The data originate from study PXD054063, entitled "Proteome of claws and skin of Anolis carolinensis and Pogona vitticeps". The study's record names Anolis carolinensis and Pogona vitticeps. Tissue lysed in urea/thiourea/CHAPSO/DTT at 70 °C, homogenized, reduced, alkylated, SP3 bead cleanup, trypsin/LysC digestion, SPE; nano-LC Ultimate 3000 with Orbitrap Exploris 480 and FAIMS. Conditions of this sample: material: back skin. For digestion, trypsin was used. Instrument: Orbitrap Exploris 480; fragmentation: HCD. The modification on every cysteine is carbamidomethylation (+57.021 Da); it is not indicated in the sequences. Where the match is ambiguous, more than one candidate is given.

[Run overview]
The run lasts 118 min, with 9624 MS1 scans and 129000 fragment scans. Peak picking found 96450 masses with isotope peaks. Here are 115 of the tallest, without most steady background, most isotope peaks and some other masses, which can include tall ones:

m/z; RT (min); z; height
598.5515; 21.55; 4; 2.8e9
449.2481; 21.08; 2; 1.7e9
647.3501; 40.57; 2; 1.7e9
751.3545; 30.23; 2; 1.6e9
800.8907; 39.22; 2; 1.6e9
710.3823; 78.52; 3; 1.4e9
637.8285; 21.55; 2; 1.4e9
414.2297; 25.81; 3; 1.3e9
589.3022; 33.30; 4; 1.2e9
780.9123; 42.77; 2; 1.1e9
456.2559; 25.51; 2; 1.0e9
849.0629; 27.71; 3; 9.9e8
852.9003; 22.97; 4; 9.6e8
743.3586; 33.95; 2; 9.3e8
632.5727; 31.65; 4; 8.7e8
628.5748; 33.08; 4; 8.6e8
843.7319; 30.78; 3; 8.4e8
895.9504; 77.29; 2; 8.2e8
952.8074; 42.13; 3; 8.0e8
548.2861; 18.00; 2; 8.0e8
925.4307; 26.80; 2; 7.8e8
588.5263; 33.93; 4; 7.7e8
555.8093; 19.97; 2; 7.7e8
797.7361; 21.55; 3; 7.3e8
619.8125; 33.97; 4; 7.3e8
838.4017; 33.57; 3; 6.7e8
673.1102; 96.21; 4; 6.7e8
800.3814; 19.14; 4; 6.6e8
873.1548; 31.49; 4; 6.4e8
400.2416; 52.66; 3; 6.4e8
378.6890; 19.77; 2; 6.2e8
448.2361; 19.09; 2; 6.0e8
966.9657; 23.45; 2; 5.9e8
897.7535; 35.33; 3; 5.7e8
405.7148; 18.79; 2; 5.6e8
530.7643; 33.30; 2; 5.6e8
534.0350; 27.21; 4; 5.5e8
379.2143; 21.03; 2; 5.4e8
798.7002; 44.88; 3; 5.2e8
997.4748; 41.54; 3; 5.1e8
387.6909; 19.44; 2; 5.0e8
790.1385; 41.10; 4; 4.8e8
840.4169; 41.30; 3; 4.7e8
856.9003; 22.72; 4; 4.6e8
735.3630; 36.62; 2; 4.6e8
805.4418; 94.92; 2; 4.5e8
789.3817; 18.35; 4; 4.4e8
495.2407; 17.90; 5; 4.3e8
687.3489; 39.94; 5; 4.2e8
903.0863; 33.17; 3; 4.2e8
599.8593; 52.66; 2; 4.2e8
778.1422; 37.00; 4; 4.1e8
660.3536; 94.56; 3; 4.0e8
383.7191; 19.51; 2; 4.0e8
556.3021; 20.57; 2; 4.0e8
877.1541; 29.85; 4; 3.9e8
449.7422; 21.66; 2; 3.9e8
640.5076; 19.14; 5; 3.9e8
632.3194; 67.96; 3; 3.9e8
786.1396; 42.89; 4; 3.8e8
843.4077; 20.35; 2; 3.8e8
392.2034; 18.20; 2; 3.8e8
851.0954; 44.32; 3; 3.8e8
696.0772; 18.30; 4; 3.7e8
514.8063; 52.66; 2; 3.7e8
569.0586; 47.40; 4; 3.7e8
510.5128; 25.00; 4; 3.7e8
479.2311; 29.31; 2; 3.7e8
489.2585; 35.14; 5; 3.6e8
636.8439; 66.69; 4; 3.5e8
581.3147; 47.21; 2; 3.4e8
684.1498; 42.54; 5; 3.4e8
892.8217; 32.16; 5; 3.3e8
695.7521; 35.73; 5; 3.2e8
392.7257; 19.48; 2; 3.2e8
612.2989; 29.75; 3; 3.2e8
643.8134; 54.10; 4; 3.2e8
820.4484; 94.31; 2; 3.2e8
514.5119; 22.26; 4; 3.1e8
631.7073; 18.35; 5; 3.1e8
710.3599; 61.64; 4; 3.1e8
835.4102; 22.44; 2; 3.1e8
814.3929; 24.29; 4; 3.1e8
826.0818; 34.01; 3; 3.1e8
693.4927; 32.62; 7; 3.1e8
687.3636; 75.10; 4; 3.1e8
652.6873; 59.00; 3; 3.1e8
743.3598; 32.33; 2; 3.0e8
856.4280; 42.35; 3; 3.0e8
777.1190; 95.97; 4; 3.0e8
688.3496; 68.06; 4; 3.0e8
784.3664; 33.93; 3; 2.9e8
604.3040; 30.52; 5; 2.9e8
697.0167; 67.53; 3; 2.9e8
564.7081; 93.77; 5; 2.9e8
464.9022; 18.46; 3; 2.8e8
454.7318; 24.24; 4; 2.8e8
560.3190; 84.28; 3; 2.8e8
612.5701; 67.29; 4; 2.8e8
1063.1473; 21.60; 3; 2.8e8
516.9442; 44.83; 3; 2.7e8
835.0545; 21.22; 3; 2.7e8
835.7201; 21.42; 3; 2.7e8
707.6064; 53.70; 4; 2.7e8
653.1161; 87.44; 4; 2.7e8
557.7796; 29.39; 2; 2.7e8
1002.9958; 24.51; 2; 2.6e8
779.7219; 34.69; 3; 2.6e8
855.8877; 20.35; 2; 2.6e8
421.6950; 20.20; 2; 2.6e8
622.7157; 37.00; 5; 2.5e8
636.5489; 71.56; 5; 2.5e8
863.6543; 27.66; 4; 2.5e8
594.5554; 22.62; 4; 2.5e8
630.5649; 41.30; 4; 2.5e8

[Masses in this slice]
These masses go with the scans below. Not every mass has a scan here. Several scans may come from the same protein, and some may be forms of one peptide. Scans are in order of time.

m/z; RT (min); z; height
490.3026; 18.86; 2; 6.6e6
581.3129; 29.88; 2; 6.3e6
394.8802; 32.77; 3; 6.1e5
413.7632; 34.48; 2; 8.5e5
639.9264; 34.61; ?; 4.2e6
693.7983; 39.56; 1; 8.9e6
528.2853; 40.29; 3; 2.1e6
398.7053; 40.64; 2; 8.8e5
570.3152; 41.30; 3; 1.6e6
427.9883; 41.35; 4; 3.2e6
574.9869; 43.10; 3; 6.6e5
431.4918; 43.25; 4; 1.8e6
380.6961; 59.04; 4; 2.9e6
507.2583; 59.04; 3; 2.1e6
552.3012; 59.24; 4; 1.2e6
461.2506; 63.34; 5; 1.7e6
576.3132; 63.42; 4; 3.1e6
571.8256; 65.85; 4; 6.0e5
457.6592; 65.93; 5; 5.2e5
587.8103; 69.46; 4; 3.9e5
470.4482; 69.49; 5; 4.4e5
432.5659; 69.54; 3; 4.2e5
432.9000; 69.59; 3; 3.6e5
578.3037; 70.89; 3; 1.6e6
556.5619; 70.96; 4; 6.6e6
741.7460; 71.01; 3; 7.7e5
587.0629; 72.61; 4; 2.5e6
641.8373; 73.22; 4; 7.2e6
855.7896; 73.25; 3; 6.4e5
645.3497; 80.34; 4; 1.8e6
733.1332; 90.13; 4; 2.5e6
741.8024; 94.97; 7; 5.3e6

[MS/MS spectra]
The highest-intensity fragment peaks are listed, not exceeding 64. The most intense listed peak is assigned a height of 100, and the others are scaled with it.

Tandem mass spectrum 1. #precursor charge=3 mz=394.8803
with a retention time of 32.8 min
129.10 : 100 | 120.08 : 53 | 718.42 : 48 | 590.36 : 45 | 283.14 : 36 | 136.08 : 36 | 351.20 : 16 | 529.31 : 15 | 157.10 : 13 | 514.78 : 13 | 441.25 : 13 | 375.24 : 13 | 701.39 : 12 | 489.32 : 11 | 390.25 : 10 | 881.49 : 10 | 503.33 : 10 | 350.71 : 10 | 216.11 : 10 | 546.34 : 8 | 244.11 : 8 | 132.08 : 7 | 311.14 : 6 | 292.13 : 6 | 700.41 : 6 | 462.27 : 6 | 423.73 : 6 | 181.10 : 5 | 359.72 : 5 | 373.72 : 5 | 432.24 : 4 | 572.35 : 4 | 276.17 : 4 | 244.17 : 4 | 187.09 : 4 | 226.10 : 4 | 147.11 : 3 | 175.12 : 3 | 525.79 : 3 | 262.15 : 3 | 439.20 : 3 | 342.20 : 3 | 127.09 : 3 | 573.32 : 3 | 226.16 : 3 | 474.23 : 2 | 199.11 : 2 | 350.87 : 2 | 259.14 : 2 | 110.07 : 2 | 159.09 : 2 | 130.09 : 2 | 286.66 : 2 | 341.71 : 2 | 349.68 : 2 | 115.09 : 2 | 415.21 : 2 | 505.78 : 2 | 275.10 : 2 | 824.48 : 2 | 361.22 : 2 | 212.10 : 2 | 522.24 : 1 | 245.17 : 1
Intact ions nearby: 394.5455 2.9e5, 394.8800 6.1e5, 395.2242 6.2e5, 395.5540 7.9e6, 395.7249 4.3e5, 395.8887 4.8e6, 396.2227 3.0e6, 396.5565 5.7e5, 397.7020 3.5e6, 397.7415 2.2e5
Ranked matches:
* MPEMHIKAPK as its M+1 isotope 45%
* something else 55%
Protein: Neuroblast differentiation-associated protein AHNAK (AHNAK, A0ABM5F573), if the peptide is right
Labelled peaks: y1 +K = 147.11, y2 +P = 244.17, y7 = 824.48, y9++ +PE = 525.79, y9+++ = 350.87, y1-H2O = 129.10, y1-NH3 = 130.09, y2-H2O = 226.16, H immonium = 110.07, y9+++ M+1 = 351.20

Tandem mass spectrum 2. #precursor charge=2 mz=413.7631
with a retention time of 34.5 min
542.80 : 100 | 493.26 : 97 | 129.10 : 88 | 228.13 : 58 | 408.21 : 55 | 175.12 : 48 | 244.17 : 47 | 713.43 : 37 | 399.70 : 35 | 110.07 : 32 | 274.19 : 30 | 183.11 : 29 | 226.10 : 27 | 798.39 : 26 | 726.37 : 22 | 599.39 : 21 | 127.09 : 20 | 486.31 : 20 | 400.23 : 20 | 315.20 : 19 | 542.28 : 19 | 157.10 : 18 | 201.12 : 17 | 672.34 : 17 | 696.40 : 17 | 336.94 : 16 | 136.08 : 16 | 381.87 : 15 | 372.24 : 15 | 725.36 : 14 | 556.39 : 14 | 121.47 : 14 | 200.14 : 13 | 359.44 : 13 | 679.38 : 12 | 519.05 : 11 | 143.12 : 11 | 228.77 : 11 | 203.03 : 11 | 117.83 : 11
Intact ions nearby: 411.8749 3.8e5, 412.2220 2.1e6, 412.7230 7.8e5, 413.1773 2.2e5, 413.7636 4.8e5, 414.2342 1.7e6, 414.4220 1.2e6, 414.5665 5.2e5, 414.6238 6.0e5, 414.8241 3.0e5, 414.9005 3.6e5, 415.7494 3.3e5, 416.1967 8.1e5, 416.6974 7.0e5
Ranked matches:
* LNIK[Carbamyl]APK 80%
* LNLK[Carbamyl]APK 5%
These differ only by I and L, which have the same mass.
Protein: Neuroblast differentiation-associated protein AHNAK (AHNAK, A0ABM5F573)
Labelled peaks under the best match: y2 +PK = 244.17, y3 +A = 315.20, y4 +K[Carbamyl] = 486.31, y5 +I = 599.39, y6 +N = 713.43, b2 +LN = 228.13, y1-H2O = 129.10, y6-NH3 = 696.40, a2 = 200.14

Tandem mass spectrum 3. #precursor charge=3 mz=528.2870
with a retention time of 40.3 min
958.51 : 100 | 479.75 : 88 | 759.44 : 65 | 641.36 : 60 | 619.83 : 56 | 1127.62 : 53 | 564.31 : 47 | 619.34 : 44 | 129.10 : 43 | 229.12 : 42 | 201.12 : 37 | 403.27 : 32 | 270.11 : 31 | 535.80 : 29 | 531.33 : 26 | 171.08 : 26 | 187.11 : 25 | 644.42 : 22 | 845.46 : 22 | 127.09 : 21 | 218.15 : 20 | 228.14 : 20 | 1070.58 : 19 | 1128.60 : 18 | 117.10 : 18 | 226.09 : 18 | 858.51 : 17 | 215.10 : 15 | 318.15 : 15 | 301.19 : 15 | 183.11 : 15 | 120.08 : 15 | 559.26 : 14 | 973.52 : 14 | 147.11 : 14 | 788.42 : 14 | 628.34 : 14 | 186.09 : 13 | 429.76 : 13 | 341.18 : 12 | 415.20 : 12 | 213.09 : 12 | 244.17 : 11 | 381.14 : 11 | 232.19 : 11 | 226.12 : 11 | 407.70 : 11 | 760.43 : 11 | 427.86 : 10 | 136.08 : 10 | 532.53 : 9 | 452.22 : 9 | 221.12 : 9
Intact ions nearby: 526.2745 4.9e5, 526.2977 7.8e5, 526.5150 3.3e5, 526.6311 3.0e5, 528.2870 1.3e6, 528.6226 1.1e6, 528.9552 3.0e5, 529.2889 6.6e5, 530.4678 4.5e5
Ranked matches:
* IDVQGPDVDIQGKAK 99%
Protein: Neuroblast differentiation-associated protein AHNAK (AHNAK, A0ABM5F573)
Labelled peaks: y1 +K = 147.11, y2 +A = 218.15, y4 +GK = 403.27, y5 +Q = 531.33, y6 +I = 644.42, y7 +D = 759.44, y8 +V = 858.51, y8++ = 429.76, y9 +D = 973.52, y10 +P = 1070.58, y10++ = 535.80, y11 +G = 1127.62, y11++ = 564.31, y12++ +Q = 628.34, b2 +ID = 229.12, y1-H2O = 129.10, y12-H2O++ = 619.34, y12-NH3++ = 619.83, a2 = 201.12, int. QG = 186.09, int. DV-CO = 187.11, int. PD = 213.09, int. DV = 215.10, int. VQ = 228.14, int. GPD = 270.11

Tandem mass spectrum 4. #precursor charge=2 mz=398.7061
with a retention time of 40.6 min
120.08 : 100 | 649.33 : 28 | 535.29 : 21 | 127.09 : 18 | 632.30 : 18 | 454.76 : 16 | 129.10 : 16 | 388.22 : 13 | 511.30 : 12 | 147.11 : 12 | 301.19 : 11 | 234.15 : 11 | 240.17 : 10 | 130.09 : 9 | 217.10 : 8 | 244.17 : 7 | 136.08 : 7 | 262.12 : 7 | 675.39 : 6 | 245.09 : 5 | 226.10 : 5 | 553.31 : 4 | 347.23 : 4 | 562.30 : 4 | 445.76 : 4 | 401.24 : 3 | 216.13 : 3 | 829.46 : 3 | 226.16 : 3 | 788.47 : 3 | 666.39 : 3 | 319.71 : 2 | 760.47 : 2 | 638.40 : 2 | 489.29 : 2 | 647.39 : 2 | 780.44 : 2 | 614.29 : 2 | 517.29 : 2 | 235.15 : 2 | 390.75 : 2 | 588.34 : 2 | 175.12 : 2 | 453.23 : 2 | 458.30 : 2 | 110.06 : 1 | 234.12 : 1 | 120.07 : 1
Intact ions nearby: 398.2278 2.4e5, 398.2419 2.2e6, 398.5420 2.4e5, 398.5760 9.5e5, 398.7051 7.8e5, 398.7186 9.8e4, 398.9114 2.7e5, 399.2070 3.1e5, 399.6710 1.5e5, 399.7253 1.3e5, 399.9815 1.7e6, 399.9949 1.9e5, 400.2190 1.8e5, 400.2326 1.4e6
Ranked matches:
* FNFSGPK 99%
Protein: Neuroblast differentiation-associated protein AHNAK (AHNAK, A0ABM5F573)
Labelled peaks: y1 +K = 147.11, y2 +P = 244.17, y3 +G = 301.19, y4 +S = 388.22, y5 +F = 535.29, y6 +N = 649.33, b2 +FN = 262.12, y1-H2O = 129.10, y1-NH3 = 130.09, y2-H2O = 226.16, y6-NH3 = 632.30, b2-NH3 = 245.09, a2 = 234.12, F immonium = 120.08

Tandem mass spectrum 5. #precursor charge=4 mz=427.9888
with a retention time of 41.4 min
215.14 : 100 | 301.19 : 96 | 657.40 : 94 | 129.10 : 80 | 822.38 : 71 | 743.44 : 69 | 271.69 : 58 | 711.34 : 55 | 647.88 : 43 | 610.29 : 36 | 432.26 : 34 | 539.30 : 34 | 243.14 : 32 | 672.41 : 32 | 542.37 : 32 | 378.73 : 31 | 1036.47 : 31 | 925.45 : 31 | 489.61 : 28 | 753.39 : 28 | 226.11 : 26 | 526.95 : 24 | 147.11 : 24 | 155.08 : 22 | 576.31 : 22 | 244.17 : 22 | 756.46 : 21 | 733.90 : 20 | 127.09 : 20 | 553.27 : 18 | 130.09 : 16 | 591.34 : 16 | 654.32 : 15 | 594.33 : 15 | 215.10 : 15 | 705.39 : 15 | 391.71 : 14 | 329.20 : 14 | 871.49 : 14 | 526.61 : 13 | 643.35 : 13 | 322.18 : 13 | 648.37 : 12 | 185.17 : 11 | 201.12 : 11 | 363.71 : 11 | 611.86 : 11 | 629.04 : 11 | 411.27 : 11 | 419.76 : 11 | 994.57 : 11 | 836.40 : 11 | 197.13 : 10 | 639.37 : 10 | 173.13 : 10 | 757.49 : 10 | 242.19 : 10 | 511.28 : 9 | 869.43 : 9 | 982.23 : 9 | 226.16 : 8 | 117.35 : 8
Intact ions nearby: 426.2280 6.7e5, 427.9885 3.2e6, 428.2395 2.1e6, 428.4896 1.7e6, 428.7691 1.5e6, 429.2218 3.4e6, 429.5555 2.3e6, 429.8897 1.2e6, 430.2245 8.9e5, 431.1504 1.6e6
Ranked matches:
* LEGDLRGPDVDLKGPK 99%
Protein: Neuroblast differentiation-associated protein AHNAK (AHNAK, A0ABM5F573)
Labelled peaks: y1 +K = 147.11, y2 +P = 244.17, y3 +G = 301.19, y4++ +K = 215.14, y5 +L = 542.37, y5++ = 271.69, y6 +D = 657.40, y6++ = 329.20, y7 +V = 756.46, y7++ = 378.73, y8 +D = 871.49, y11++ +RGP = 591.34, y12++ +L = 647.88, y12+++ = 432.26, y13++ +D = 705.39, y14++ +G = 733.90, y14+++ = 489.61, b2 +LE = 243.14, y1-H2O = 129.10, y1-NH3 = 130.09, y2-H2O = 226.16, y6-H2O = 639.37, int. GP-CO = 127.09, int. GP = 155.08, int. DV = 215.10, int. LK = 242.19

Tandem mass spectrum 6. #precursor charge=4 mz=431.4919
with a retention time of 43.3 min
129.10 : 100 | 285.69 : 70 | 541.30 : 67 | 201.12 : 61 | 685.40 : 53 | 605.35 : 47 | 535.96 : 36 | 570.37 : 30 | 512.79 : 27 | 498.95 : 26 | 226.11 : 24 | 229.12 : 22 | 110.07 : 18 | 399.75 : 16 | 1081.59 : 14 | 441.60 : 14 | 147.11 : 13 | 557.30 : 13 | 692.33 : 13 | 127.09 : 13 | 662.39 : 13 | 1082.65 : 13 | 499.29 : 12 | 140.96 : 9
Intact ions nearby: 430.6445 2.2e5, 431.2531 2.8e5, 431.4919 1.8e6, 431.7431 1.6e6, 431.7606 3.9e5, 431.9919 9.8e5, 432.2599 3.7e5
Ranked matches:
* VEGDLKGPEIDIRGPK 99%
Protein: Neuroblast differentiation-associated protein AHNAK (AHNAK, A0ABM5F573)
Labelled peaks: y1 +K = 147.11, y5 = 570.37, y5++ = 285.69, y6 +D = 685.40, y7++ +I = 399.75, y9++ +PE = 512.79, y10 +G = 1081.59, y10++ = 541.30, y11++ +K = 605.35, y12+++ +L = 441.60, y14+++ +GD = 498.95, b2 +VE = 229.12, y1-H2O = 129.10, a2 = 201.12

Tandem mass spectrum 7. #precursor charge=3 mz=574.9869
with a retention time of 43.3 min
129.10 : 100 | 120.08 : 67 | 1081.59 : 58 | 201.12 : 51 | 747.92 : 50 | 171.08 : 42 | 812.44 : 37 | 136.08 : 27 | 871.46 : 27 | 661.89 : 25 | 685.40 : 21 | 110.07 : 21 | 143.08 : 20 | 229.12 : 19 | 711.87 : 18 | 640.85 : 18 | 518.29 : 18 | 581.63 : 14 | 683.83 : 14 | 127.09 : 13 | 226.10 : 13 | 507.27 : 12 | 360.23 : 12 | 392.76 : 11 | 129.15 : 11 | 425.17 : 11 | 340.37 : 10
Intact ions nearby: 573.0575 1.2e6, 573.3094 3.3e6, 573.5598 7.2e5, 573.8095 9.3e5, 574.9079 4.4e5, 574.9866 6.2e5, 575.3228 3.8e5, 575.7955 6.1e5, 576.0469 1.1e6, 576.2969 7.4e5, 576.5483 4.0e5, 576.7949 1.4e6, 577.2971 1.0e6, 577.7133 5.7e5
The same neutral mass as scan 6, in a different charge state and at about the same time. Recurring here: that scan's b2, y6 and y10.
Ranked matches:
* VEGDLKGPEIDIRGPK 90%
Protein: Neuroblast differentiation-associated protein AHNAK (AHNAK, A0ABM5F573)
Labelled peaks: y6 = 685.40, y10 = 1081.59, y12++ +LK = 661.89, y14++ +GD = 747.92, y15++ +E = 812.44, b2 +VE = 229.12, y1-H2O = 129.10, a2 = 201.12

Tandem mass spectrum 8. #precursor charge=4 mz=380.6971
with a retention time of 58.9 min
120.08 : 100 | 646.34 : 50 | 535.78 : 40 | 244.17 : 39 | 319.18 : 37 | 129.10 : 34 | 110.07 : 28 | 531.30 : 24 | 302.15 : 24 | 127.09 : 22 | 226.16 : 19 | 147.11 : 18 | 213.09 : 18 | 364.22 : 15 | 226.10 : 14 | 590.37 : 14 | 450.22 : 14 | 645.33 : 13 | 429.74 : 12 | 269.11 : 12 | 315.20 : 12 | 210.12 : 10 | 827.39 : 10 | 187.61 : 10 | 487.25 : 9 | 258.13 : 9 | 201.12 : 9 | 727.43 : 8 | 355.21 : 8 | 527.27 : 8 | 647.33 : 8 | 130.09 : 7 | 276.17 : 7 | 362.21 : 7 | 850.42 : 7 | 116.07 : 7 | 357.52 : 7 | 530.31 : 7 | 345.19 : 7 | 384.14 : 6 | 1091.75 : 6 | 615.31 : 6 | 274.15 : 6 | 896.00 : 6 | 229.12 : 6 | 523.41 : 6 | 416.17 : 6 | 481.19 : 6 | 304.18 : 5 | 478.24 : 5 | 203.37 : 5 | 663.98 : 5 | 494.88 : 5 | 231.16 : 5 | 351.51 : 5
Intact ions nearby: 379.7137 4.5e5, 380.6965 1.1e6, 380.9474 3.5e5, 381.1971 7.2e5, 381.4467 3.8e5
Ranked matches:
* FRMPEMHFKAPK as its M+1 isotope 90%
Protein: Neuroblast differentiation-associated protein AHNAK (AHNAK, A0ABM5F573)
Labelled peaks: y1 +K = 147.11, y2 +P = 244.17, y3 +A = 315.20, y5 +FK = 590.37, y6 +H = 727.43, y6++ = 364.22, y7++ +M = 429.74, y1-H2O = 129.10, y1-NH3 = 130.09, y2-H2O = 226.16, b4-NH3++ = 258.13, H immonium = 110.07, F immonium = 120.08

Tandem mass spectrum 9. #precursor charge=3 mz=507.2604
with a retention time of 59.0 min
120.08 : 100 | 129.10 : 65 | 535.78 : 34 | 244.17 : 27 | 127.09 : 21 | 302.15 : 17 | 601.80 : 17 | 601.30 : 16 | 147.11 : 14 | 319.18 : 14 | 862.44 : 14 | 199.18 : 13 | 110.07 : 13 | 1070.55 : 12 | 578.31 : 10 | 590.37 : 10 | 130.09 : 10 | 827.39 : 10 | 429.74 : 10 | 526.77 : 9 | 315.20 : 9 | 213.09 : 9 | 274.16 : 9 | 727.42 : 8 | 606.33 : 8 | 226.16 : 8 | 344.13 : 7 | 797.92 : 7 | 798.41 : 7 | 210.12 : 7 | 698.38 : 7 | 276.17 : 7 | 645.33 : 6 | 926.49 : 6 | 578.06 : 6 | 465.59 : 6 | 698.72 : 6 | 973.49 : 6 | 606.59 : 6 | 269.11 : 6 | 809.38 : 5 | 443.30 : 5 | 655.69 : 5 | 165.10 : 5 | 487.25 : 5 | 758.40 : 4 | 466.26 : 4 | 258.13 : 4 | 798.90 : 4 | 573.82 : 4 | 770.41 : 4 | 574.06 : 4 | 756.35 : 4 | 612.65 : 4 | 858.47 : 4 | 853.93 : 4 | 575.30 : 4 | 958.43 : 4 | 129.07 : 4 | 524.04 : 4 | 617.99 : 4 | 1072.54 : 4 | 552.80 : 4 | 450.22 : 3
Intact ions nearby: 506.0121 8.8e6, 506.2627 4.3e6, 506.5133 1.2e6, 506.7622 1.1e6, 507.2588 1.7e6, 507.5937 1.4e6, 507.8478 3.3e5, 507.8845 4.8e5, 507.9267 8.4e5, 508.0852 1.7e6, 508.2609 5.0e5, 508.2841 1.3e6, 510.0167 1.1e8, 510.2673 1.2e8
Ranked matches:
* FRMPEMHFKAPK as its M+1 isotope 90%
Protein: Neuroblast differentiation-associated protein AHNAK (AHNAK, A0ABM5F573)
Labelled peaks: y1 +K = 147.11, y2 +P = 244.17, y3 +A = 315.20, y4 +K = 443.30, y5 +F = 590.37, y6 +H = 727.42, y7 +M = 858.47, y7++ = 429.74, y1-H2O = 129.10, y1-NH3 = 130.09, y2-H2O = 226.16, b4-NH3++ = 258.13, H immonium = 110.07, F immonium = 120.08

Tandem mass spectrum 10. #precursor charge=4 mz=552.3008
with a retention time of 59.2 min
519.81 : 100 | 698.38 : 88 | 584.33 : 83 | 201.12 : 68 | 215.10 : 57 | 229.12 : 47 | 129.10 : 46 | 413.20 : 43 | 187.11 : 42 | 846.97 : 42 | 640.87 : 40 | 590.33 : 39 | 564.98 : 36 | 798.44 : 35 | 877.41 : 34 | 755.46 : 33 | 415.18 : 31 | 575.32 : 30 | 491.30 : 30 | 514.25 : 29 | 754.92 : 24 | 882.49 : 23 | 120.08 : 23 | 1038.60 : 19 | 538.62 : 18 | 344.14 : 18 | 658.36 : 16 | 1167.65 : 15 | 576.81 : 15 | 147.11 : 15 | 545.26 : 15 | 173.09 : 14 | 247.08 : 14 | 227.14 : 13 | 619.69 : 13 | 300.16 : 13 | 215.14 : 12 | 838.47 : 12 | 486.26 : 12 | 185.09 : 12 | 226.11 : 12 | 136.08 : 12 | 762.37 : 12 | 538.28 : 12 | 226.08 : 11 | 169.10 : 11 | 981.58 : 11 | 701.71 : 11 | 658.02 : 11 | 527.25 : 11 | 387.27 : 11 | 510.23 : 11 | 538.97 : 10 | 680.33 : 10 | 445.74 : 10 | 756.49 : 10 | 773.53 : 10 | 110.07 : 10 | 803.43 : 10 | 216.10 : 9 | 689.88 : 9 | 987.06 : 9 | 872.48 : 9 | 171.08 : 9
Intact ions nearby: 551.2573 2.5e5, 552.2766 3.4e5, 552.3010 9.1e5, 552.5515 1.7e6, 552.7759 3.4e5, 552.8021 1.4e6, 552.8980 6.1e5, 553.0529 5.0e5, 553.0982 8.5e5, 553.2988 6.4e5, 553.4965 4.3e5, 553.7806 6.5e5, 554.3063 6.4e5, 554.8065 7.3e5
Ranked matches:
* VDVEAPSLDIEGPEGKLRGPK 99%
Protein: Neuroblast differentiation-associated protein AHNAK (AHNAK, A0ABM5F573)
Labelled peaks: y1 +K = 147.11, y9 = 981.58, y9++ = 491.30, y10 +G = 1038.60, y10++ = 519.81, y11 +E = 1167.65, y11++ = 584.33, y12++ +I = 640.87, y13++ +D = 698.38, y14++ +L = 754.92, y15++ +S = 798.44, y16++ +P = 846.97, y16+++ = 564.98, y17++ +A = 882.49, b2 +VD = 215.10, b5 +VEA = 514.25, y1-H2O = 129.10, y2-NH3 = 227.14, y11-H2O++ = 575.32, y13-NH3++ = 689.88, y16-NH3++ = 838.47, b7-H2O = 680.33, a2 = 187.11, a5 = 486.26, int. AP = 169.10, int. PS = 185.09, int. SL = 201.12, int. VE = 229.12, int. VEA = 300.16, int. DVE = 344.14, int. PSLD = 413.20, int. DVEA = 415.18

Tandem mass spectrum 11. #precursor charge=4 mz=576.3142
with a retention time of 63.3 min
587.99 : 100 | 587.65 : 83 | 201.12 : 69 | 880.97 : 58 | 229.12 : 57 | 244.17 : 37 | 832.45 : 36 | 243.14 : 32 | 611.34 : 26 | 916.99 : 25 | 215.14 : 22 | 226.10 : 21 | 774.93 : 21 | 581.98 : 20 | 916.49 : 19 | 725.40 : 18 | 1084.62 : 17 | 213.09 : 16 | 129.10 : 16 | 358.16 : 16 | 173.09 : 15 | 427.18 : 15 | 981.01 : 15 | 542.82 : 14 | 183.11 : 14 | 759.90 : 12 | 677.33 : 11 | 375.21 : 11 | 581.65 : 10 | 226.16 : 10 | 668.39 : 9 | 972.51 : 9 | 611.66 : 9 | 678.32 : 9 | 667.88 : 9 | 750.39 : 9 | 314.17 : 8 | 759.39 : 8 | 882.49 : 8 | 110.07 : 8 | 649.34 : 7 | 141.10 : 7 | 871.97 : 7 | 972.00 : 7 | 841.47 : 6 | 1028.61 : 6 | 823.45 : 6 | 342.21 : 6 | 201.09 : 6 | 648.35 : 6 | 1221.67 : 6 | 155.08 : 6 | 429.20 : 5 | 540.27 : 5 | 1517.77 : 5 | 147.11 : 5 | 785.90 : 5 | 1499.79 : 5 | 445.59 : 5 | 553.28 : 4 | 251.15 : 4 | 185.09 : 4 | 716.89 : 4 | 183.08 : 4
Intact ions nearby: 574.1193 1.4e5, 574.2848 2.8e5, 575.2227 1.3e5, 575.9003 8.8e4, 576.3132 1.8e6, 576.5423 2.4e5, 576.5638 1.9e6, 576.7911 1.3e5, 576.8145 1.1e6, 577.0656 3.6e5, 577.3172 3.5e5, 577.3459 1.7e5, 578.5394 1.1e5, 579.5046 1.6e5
Ranked matches:
* LDIEAPDVDLHGPEGKLKMPK 99%
Protein: Neuroblast differentiation-associated protein AHNAK (AHNAK, A0ABM5F573)
Labelled peaks: y1 +K = 147.11, y2 +P = 244.17, y3 +M = 375.21, y10 = 1084.62, y10++ = 542.82, y11 +H = 1221.67, y11++ = 611.34, y12++ +L = 667.88, y12+++ = 445.59, y13++ +D = 725.40, y14++ +V = 774.93, y15++ +D = 832.45, y16++ +P = 880.97, y16+++ = 587.65, y17++ +A = 916.49, y18++ +E = 981.01, b2 +LD = 229.12, b3 +I = 342.21, y1-H2O = 129.10, y2-H2O = 226.16, y13-NH3++ = 716.89, y15-H2O++ = 823.45, y16-H2O++ = 871.97, y18-H2O++ = 972.00, y18-NH3++ = 972.51, a2 = 201.12, int. GP = 155.08, int. EA-CO = 173.09, int. EA-H2O = 183.08, int. PD-CO = 185.09, int. EA = 201.09, int. PD = 213.09, int. IE-CO = 215.14, int. IE = 243.14, int. LH = 251.15, int. IEA = 314.17, int. DIE = 358.16, int. PDVD = 427.18, int. DIEA = 429.20, int. PDVDL = 540.27, int. PDVDLH = 677.33, H immonium = 110.07, y16+++ M+1 = 587.99, y12++ M+1 = 668.39, y17++ M+1 = 916.99

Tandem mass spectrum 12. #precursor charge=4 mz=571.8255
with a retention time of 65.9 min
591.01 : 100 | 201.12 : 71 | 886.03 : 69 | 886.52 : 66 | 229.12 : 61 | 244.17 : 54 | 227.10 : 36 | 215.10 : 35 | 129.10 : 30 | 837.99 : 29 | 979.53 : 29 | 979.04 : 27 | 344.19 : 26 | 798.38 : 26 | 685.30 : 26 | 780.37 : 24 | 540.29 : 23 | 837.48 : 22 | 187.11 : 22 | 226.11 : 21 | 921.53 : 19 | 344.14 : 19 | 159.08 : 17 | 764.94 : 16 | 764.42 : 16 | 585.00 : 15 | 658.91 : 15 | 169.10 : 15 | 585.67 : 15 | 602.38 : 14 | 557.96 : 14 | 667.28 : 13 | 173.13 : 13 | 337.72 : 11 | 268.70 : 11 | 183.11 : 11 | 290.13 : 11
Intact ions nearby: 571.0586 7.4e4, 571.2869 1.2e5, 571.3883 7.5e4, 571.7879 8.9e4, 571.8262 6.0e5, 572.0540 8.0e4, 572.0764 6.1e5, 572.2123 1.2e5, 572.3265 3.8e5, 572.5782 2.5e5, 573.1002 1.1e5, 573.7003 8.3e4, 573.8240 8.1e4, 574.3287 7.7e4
Ranked matches:
* VDIDAPDLELHGPEGKLKLPK 90%
Protein: Neuroblast differentiation-associated protein AHNAK (AHNAK, A0ABM5F573)
Labelled peaks: y2 +PK = 244.17, y11++ = 602.38, y12++ +L = 658.91, y15++ +DLE = 837.48, y16++ +P = 886.03, y16+++ = 591.01, y17++ +A = 921.53, y18++ +D = 979.04, b2 +VD = 215.10, y1-H2O = 129.10, a2 = 187.11, y15++ M+1 = 837.99

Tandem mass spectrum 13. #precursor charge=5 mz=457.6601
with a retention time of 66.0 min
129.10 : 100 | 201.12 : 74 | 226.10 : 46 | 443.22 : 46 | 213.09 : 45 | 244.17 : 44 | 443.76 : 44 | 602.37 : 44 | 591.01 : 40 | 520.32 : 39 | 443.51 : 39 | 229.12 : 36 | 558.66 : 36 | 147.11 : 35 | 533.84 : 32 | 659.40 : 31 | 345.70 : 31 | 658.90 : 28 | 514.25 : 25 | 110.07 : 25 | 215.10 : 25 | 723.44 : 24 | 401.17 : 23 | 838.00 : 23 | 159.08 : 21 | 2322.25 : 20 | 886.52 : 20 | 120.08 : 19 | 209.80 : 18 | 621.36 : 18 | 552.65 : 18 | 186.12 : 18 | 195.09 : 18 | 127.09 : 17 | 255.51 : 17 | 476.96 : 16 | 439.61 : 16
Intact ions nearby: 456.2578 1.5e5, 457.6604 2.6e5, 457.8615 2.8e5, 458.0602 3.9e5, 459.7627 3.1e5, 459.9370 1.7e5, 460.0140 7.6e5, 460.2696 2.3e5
Same neutral mass as scan 12, at another charge and at about the same time. Shared peaks include that scan's b2, y2, y11++, y12++ and y16+++.
Ranked matches:
* VDIDAPDLELHGPEGKLKLPK 99%
Protein: Neuroblast differentiation-associated protein AHNAK (AHNAK, A0ABM5F573)
Labelled peaks: y1 +K = 147.11, y2 +P = 244.17, y10++ = 533.84, y11++ +H = 602.37, y12++ +L = 658.90, y12+++ = 439.61, y13++ +E = 723.44, y14+++ +L = 520.32, y15+++ +D = 558.66, y16+++ +P = 591.01, b2 +VD = 215.10, b4 +ID = 443.22, b5 +A = 514.25, y1-H2O = 129.10, H immonium = 110.07, y12++ M+1 = 659.40

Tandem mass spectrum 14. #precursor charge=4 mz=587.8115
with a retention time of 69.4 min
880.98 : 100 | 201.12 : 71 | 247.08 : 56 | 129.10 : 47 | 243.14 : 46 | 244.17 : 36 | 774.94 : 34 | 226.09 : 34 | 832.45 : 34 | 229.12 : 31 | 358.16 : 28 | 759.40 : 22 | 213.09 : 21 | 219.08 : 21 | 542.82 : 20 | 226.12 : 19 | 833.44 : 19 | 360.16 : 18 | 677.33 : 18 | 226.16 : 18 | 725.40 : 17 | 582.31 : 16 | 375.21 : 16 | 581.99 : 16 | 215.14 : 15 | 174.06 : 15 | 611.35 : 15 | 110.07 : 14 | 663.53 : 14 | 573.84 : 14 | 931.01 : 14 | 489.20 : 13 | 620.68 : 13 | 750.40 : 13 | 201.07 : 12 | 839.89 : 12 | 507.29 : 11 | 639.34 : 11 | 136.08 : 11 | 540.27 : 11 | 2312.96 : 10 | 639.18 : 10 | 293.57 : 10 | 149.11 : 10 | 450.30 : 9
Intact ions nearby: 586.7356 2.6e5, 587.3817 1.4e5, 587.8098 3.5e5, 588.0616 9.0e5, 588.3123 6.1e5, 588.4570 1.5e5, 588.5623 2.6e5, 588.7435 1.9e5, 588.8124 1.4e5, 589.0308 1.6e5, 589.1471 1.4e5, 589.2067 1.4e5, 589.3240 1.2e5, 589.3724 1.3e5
Ranked matches:
* MDIEVPDVDLHGPEGKLKMPK 99%
Protein: Neuroblast differentiation-associated protein AHNAK (AHNAK, A0ABM5F573)
Labelled peaks: y2 +PK = 244.17, y3 +M = 375.21, y10++ = 542.82, y11++ +H = 611.35, y13++ +DL = 725.40, y14++ +V = 774.94, y15++ +D = 832.45, y16++ +P = 880.98, y17+++ +V = 620.68, b2 +MD = 247.08, b3 +I = 360.16, b4 +E = 489.20, y1-H2O = 129.10, y2-H2O = 226.16, a2 = 219.08, int. DI-CO = 201.12, int. PD = 213.09, int. IE-CO = 215.14, int. DI = 229.12, int. IE = 243.14, int. DIE = 358.16, int. PDVDL = 540.27, int. PDVDLH = 677.33, H immonium = 110.07

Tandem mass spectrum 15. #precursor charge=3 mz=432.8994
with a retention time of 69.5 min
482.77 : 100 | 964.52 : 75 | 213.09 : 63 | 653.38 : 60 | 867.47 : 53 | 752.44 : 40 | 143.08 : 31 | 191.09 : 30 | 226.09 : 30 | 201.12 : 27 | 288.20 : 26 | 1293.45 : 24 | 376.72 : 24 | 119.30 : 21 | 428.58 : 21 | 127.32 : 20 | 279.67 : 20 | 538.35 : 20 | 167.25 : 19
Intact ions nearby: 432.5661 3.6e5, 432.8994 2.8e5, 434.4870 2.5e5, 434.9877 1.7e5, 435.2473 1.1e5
Ranked matches:
* ISMPDVDLHLR as its M+1 isotope 99%
Protein: Neuroblast differentiation-associated protein AHNAK (AHNAK, A0ABM5F573)
Labelled peaks: y2 +LR = 288.20, y4 +LH = 538.35, y5 +D = 653.38, y6 +V = 752.44, y6++ = 376.72, y7 +D = 867.47, y8 +P = 964.52, y8++ = 482.77, b2 +IS = 201.12, int. PD = 213.09

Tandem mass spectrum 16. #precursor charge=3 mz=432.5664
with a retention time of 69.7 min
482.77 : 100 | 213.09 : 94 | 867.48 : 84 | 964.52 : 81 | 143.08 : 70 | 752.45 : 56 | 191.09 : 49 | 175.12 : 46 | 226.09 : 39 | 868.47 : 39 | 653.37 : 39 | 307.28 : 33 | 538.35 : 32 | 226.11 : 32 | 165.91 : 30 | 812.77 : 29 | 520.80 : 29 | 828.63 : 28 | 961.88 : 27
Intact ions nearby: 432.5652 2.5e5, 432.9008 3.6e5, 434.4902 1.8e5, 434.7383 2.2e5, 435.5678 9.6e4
Ranked matches:
* ISMPDVDLHLR 99%
Protein: Neuroblast differentiation-associated protein AHNAK (AHNAK, A0ABM5F573)
Labelled peaks: y1 +R = 175.12, y4 +LHL = 538.35, y5 +D = 653.37, y6 +V = 752.45, y7 +D = 867.48, y8 +P = 964.52, y8++ = 482.77, int. PD = 213.09

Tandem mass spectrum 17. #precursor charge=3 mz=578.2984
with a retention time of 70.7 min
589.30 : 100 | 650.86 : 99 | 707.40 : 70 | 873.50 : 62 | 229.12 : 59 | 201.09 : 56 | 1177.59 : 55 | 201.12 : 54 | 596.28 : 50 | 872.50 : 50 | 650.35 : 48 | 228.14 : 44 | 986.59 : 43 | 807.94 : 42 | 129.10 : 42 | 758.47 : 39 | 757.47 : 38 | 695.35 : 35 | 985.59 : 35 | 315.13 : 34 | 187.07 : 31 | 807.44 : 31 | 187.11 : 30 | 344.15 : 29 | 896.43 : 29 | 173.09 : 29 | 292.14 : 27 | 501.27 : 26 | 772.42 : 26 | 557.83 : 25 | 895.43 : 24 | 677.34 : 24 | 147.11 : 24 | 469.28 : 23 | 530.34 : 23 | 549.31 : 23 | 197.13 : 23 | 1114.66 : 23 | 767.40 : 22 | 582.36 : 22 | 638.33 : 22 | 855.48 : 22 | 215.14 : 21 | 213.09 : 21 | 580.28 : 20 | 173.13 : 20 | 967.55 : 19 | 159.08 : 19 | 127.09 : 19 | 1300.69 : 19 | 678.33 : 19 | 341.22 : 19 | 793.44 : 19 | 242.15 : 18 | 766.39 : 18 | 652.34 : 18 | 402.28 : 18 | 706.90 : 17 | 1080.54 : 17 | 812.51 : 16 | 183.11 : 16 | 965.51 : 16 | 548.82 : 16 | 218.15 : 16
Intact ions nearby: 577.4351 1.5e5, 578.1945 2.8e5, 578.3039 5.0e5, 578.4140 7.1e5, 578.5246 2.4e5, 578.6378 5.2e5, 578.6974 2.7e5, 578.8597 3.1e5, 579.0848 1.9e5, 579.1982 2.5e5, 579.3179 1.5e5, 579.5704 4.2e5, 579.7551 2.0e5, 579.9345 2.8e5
Ranked matches:
* LDIDVPDVDLHGPEAK 99%
Protein: Neuroblast differentiation-associated protein AHNAK (AHNAK, A0ABM5F573)
Labelled peaks: y1 +K = 147.11, y2 +A = 218.15, y5 +GPE = 501.27, y6 +H = 638.33, y9 +VDL = 965.51, y10 +D = 1080.54, y11 +P = 1177.59, y11++ = 589.30, b2 +LD = 229.12, y1-H2O = 129.10, a2 = 201.12

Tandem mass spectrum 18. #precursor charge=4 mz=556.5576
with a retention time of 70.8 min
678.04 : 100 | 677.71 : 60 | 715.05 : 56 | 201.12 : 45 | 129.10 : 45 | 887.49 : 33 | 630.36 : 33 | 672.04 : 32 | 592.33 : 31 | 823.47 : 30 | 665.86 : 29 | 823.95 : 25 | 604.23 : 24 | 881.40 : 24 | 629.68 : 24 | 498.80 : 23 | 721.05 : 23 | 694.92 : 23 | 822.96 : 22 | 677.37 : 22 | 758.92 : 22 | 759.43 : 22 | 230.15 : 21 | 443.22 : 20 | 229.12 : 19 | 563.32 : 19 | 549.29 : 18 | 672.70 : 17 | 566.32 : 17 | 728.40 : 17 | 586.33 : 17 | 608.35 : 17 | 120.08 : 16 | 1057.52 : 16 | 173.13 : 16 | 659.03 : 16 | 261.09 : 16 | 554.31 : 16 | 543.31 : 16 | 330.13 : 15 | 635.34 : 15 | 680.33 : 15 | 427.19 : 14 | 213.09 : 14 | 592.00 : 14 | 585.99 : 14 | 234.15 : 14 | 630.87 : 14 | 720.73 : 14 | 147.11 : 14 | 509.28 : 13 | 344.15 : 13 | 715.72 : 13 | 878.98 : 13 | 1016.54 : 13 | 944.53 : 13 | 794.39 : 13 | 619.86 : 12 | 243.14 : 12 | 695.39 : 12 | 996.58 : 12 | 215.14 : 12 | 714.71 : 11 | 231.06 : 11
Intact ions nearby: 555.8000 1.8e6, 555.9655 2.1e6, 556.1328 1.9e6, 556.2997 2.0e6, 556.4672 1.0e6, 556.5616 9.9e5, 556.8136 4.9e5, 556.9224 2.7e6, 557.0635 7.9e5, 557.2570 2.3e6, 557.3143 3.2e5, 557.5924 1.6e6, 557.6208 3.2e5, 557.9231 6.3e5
Ranked matches:
* LDVDIPDVDIEGPDGKLKGPK as its M+3 isotope 90%
Protein: Neuroblast differentiation-associated protein AHNAK (AHNAK, A0ABM5F573)
Labelled peaks: y1 +K = 147.11, y10 = 996.58, y10++ = 498.80, y11++ +E = 563.32, y12++ +I = 619.86, y13++ +D = 677.37, b2 +LD = 229.12, b4 +VD = 443.22, y1-H2O = 129.10, y11-H2O++ = 554.31, b6-H2O = 635.34, a2 = 201.12

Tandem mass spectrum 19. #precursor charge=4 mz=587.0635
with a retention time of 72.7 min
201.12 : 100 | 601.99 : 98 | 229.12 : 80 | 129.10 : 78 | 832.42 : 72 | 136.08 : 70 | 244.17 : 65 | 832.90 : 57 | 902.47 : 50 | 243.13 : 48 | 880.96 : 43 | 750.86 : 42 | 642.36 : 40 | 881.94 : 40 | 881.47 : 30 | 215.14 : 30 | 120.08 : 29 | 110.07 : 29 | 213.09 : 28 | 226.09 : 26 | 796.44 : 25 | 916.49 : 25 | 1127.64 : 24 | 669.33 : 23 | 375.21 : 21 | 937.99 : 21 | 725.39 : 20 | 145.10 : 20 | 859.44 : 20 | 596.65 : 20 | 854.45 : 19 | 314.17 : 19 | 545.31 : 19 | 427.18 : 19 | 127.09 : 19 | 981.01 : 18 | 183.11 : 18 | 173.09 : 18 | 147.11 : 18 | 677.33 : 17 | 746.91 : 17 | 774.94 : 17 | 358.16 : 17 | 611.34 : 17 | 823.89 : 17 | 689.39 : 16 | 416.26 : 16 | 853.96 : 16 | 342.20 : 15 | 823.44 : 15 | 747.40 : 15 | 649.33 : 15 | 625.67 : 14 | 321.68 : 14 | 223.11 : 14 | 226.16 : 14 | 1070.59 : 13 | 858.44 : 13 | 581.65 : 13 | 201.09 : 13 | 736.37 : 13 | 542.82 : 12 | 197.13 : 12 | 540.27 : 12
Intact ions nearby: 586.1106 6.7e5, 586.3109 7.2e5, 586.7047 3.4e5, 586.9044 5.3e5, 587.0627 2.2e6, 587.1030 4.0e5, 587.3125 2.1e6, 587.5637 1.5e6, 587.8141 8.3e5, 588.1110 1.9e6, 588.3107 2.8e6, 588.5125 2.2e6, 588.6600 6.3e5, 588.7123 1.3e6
Ranked matches:
* LDIEAPDVDLHGPEGKLK[Carbamyl]MPK 45%
* LDIEAPDVDLHGPEGK[Carbamyl]LKMPK 30%
* something else 25%
Localization is not certain.
Protein: Neuroblast differentiation-associated protein AHNAK (AHNAK, A0ABM5F573), if the peptide is right
Labelled peaks under the best match: y1 +K = 147.11, y2 +P = 244.17, y3 +M = 375.21, y9 = 1070.59, y10 +G = 1127.64, y12++ +LH = 689.39, y13++ +D = 746.91, y14++ +V = 796.44, y15++ +D = 853.96, y16++ +P = 902.47, y16+++ = 601.99, y17++ +A = 937.99, y17+++ = 625.67, b2 +LD = 229.12, b3 +I = 342.20, y1-H2O = 129.10, y2-H2O = 226.16, y5-NH3 = 642.36, y5-NH3++ = 321.68, a2 = 201.12, int. IEA = 314.17, int. DIE = 358.16, int. PDVD = 427.18, int. PDVDLH = 677.33, H immonium = 110.07

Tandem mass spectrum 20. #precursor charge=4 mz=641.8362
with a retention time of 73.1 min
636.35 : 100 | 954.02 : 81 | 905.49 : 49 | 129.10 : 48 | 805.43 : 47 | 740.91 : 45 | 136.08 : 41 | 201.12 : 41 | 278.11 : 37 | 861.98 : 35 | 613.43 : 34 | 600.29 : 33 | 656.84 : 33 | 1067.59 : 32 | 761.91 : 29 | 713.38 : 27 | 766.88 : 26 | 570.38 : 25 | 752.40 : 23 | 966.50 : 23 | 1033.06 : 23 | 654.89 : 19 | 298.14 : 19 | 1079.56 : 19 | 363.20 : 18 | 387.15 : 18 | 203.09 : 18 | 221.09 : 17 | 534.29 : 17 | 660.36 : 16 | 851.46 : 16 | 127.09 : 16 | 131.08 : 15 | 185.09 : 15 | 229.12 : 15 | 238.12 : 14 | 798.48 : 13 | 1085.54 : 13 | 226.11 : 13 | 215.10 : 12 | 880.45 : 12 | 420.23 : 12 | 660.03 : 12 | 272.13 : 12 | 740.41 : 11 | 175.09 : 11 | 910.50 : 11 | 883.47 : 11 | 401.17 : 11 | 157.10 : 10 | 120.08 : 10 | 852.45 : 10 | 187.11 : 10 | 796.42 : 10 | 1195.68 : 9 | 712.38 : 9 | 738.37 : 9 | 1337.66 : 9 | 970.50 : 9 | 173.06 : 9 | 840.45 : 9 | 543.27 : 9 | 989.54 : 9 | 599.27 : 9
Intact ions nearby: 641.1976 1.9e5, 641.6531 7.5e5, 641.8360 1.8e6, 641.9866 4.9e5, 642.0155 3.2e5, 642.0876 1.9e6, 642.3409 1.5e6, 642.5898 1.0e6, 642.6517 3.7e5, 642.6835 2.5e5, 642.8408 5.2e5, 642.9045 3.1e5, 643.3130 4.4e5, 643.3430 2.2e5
Ranked matches:
* GDVDLSAPSLEGDLKGPDIDIRGPK 99%
Protein: Neuroblast differentiation-associated protein AHNAK (AHNAK, A0ABM5F573)
Labelled peaks: y5 = 570.38, y7 +ID = 798.48, y10 +GPD = 1067.59, y10++ = 534.29, y11 +K = 1195.68, y12++ +L = 654.89, y13++ +D = 712.38, y14++ +G = 740.91, y15++ +E = 805.43, y16++ +L = 861.98, y17++ +S = 905.49, y18++ +P = 954.02, y18+++ = 636.35, y19++ +A = 989.54, y19+++ = 660.03, y20++ +S = 1033.06, b2 +GD = 173.06, b3 +V = 272.13, b4 +D = 387.15, y1-H2O = 129.10, y15-H2O++ = 796.42, int. PS-CO = 157.10, int. PS = 185.09, int. DV-CO = 187.11, int. LS = 201.12, int. DV = 215.10, int. DL = 229.12, int. PSLEGD = 599.27, y19+++ M+1 = 660.36

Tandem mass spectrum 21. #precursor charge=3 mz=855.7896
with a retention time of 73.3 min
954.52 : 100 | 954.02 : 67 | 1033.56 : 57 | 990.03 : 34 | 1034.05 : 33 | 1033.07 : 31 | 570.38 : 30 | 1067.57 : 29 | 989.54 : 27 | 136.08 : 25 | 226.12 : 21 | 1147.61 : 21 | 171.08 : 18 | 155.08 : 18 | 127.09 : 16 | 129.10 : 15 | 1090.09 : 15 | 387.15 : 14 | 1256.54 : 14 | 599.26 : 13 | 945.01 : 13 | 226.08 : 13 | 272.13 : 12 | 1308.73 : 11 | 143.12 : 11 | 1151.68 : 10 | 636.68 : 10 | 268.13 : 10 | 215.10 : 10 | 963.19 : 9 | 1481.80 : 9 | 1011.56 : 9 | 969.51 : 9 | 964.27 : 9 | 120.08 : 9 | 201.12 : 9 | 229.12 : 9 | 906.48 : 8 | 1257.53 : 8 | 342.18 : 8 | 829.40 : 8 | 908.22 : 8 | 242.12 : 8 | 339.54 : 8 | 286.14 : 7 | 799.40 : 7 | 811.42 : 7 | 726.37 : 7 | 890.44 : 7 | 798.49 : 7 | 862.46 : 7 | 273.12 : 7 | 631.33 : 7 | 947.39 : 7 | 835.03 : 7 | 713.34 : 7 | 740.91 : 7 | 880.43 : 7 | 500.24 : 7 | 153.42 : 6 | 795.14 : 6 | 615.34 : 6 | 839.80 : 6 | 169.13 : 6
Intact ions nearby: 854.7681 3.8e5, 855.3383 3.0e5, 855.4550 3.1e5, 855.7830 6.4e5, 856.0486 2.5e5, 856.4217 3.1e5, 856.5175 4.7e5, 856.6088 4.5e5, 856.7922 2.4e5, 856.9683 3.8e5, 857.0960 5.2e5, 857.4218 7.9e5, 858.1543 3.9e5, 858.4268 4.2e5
Ranked matches:
* GDVDLSAPSLEGDLKGPDIDIRGPK as its M+1 isotope 90%
Protein: Neuroblast differentiation-associated protein AHNAK (AHNAK, A0ABM5F573)
Labelled peaks: y5 = 570.38, y7 +ID = 798.49, y14++ = 740.91, y18++ = 954.02, y19++ +A = 989.54, b3 +GDV = 272.13, b4 +D = 387.15, b5 +L = 500.24, y1-H2O = 129.10, y18-H2O++ = 945.01, int. GDL = 286.14, y18++ M+1 = 954.52

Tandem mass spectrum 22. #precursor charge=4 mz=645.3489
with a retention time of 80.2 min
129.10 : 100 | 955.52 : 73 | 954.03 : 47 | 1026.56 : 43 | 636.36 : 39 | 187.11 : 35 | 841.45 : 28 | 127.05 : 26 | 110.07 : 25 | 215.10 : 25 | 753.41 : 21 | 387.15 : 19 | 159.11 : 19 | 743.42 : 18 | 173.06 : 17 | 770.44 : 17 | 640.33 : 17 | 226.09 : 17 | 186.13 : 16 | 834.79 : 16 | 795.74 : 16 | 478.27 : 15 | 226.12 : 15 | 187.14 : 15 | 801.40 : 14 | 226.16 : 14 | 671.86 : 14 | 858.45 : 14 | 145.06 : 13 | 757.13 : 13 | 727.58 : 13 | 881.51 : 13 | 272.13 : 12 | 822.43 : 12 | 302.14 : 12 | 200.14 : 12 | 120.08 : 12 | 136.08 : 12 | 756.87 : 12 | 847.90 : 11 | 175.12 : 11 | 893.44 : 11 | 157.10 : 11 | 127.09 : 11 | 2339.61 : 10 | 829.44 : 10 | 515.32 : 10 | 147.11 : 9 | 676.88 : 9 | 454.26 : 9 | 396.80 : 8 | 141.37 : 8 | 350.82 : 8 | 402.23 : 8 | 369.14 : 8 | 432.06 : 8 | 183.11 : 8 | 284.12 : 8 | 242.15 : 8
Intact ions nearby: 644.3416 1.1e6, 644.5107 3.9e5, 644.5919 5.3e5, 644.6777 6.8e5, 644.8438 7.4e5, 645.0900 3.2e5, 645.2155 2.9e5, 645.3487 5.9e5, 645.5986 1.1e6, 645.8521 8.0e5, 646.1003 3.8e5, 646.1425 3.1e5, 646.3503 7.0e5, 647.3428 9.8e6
Ranked matches:
* GDVDVSVPKLEGDLKAPDLDITGPK 90%
Protein: Neuroblast differentiation-associated protein AHNAK (AHNAK, A0ABM5F573)
Labelled peaks: y1 +K = 147.11, y5 = 515.32, y7 +LD = 743.42, y8 +D = 858.45, y9 +P = 955.52, y9++ = 478.27, y10 +A = 1026.56, y16++ = 841.45, y18++ +PK = 954.03, y18+++ = 636.36, b2 +GD = 173.06, b3 +V = 272.13, b4 +D = 387.15, y1-H2O = 129.10, y2-H2O = 226.16, b4-H2O = 369.14, a2 = 145.06, int. DVS = 302.14, int. PKLEGD = 640.33

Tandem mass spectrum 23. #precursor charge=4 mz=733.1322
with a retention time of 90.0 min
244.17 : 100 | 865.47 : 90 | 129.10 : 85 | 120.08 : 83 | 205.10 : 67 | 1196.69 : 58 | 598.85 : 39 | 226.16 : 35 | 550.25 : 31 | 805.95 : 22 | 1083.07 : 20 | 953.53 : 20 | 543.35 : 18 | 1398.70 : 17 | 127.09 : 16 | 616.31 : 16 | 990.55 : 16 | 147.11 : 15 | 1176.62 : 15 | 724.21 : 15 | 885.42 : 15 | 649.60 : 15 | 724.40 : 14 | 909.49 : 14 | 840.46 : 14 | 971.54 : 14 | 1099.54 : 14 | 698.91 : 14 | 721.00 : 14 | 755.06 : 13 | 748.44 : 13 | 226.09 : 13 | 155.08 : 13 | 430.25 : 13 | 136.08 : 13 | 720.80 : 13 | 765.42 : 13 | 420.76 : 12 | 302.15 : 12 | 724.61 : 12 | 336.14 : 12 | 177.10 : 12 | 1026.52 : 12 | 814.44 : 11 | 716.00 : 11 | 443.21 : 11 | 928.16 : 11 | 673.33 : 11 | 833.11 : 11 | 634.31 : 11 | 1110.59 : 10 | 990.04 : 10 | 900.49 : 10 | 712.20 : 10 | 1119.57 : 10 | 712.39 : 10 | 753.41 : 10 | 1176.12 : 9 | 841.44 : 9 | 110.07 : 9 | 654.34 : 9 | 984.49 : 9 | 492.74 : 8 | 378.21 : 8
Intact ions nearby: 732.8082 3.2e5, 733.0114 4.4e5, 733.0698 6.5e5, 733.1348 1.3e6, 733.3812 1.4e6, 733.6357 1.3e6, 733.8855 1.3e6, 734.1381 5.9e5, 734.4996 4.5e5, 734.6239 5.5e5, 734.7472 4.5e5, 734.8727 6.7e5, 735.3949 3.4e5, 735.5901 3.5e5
Ranked matches:
* FGMPGFKGEGPDVDVSLPKAELDVSLPK 99%
Protein: Neuroblast differentiation-associated protein AHNAK (AHNAK, A0ABM5F573)
Labelled peaks: y1 +K = 147.11, y2 +P = 244.17, y5 +VSL = 543.35, y9 = 971.54, y11 +PK = 1196.69, y11++ = 598.85, y13++ +SL = 698.91, y14++ +V = 748.44, y15++ +D = 805.95, y19++ = 990.04, y21++ +GE = 1083.07, y24+++ +GFK = 833.11, y25+++ +P = 865.47, y27+++ +GM = 928.16, b2 +FG = 205.10, b3 +M = 336.14, y1-H2O = 129.10, y2-H2O = 226.16, y9-H2O = 953.53, a2 = 177.10, int. PG-CO = 127.09, int. PG = 155.08, int. PGFK = 430.25, int. PGFKGE = 616.31, F immonium = 120.08, y19++ M+1 = 990.55

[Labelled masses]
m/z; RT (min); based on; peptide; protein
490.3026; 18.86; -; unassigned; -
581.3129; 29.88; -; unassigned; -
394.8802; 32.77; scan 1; MPEMHIKAPK as its M+1 isotope (only a guess); AHNAK, if the peptide is right
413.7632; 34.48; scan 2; LNIK[Carbamyl]APK (I or L uncertain); AHNAK
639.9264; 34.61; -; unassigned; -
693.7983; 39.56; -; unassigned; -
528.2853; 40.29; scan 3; IDVQGPDVDIQGKAK; AHNAK
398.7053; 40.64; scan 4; FNFSGPK; AHNAK
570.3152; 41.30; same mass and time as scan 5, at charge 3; LEGDLRGPDVDLKGPK; AHNAK
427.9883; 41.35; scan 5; LEGDLRGPDVDLKGPK; AHNAK
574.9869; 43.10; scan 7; VEGDLKGPEIDIRGPK; AHNAK
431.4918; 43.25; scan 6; VEGDLKGPEIDIRGPK; AHNAK
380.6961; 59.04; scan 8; FRMPEMHFKAPK as its M+1 isotope; AHNAK
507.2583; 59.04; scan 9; FRMPEMHFKAPK as its M+1 isotope; AHNAK
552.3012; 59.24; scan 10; VDVEAPSLDIEGPEGKLRGPK; AHNAK
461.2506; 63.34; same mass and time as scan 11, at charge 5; LDIEAPDVDLHGPEGKLKMPK; AHNAK
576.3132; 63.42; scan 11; LDIEAPDVDLHGPEGKLKMPK; AHNAK
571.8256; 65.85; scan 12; VDIDAPDLELHGPEGKLKLPK; AHNAK
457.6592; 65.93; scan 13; VDIDAPDLELHGPEGKLKLPK; AHNAK
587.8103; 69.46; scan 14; MDIEVPDVDLHGPEGKLKMPK; AHNAK
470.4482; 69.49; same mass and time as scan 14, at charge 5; MDIEVPDVDLHGPEGKLKMPK; AHNAK
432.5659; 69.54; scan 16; ISMPDVDLHLR; AHNAK
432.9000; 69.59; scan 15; ISMPDVDLHLR as its M+1 isotope; AHNAK
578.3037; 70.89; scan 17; LDIDVPDVDLHGPEAK; AHNAK
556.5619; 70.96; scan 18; LDVDIPDVDIEGPDGKLKGPK as its M+3 isotope; AHNAK
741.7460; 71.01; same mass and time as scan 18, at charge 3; LDVDIPDVDIEGPDGKLKGPK as its M+3 isotope; AHNAK
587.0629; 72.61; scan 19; LDIEAPDVDLHGPEGKLK[Carbamyl]MPK (only a guess); AHNAK, if the peptide is right
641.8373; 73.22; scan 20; GDVDLSAPSLEGDLKGPDIDIRGPK; AHNAK
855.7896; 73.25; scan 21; GDVDLSAPSLEGDLKGPDIDIRGPK as its M+1 isotope; AHNAK
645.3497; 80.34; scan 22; GDVDVSVPKLEGDLKAPDLDITGPK; AHNAK
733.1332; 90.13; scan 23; FGMPGFKGEGPDVDVSLPKAELDVSLPK; AHNAK
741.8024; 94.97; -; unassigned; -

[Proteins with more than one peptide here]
- Scans 2, 3, 4, 5, 6, 7, 8, 9, 10, 11, 12, 13, 14, 15, 16, 17, 18, 20, 21, 22 and 23: 16 peptides of Neuroblast differentiation-associated protein AHNAK (AHNAK, A0ABM5F573). These scans cover residues 1731-1748, 1830-1866, 1872-1899, 1958-1973, 2023-2047, 2122-2142, 2649-2673, 2950-2970, 3350-3356, 3378-3392, 3449-3464, 3651-3683 and 3853-3873 of its 5616 residues. Scans 1 and 19 may belong here too.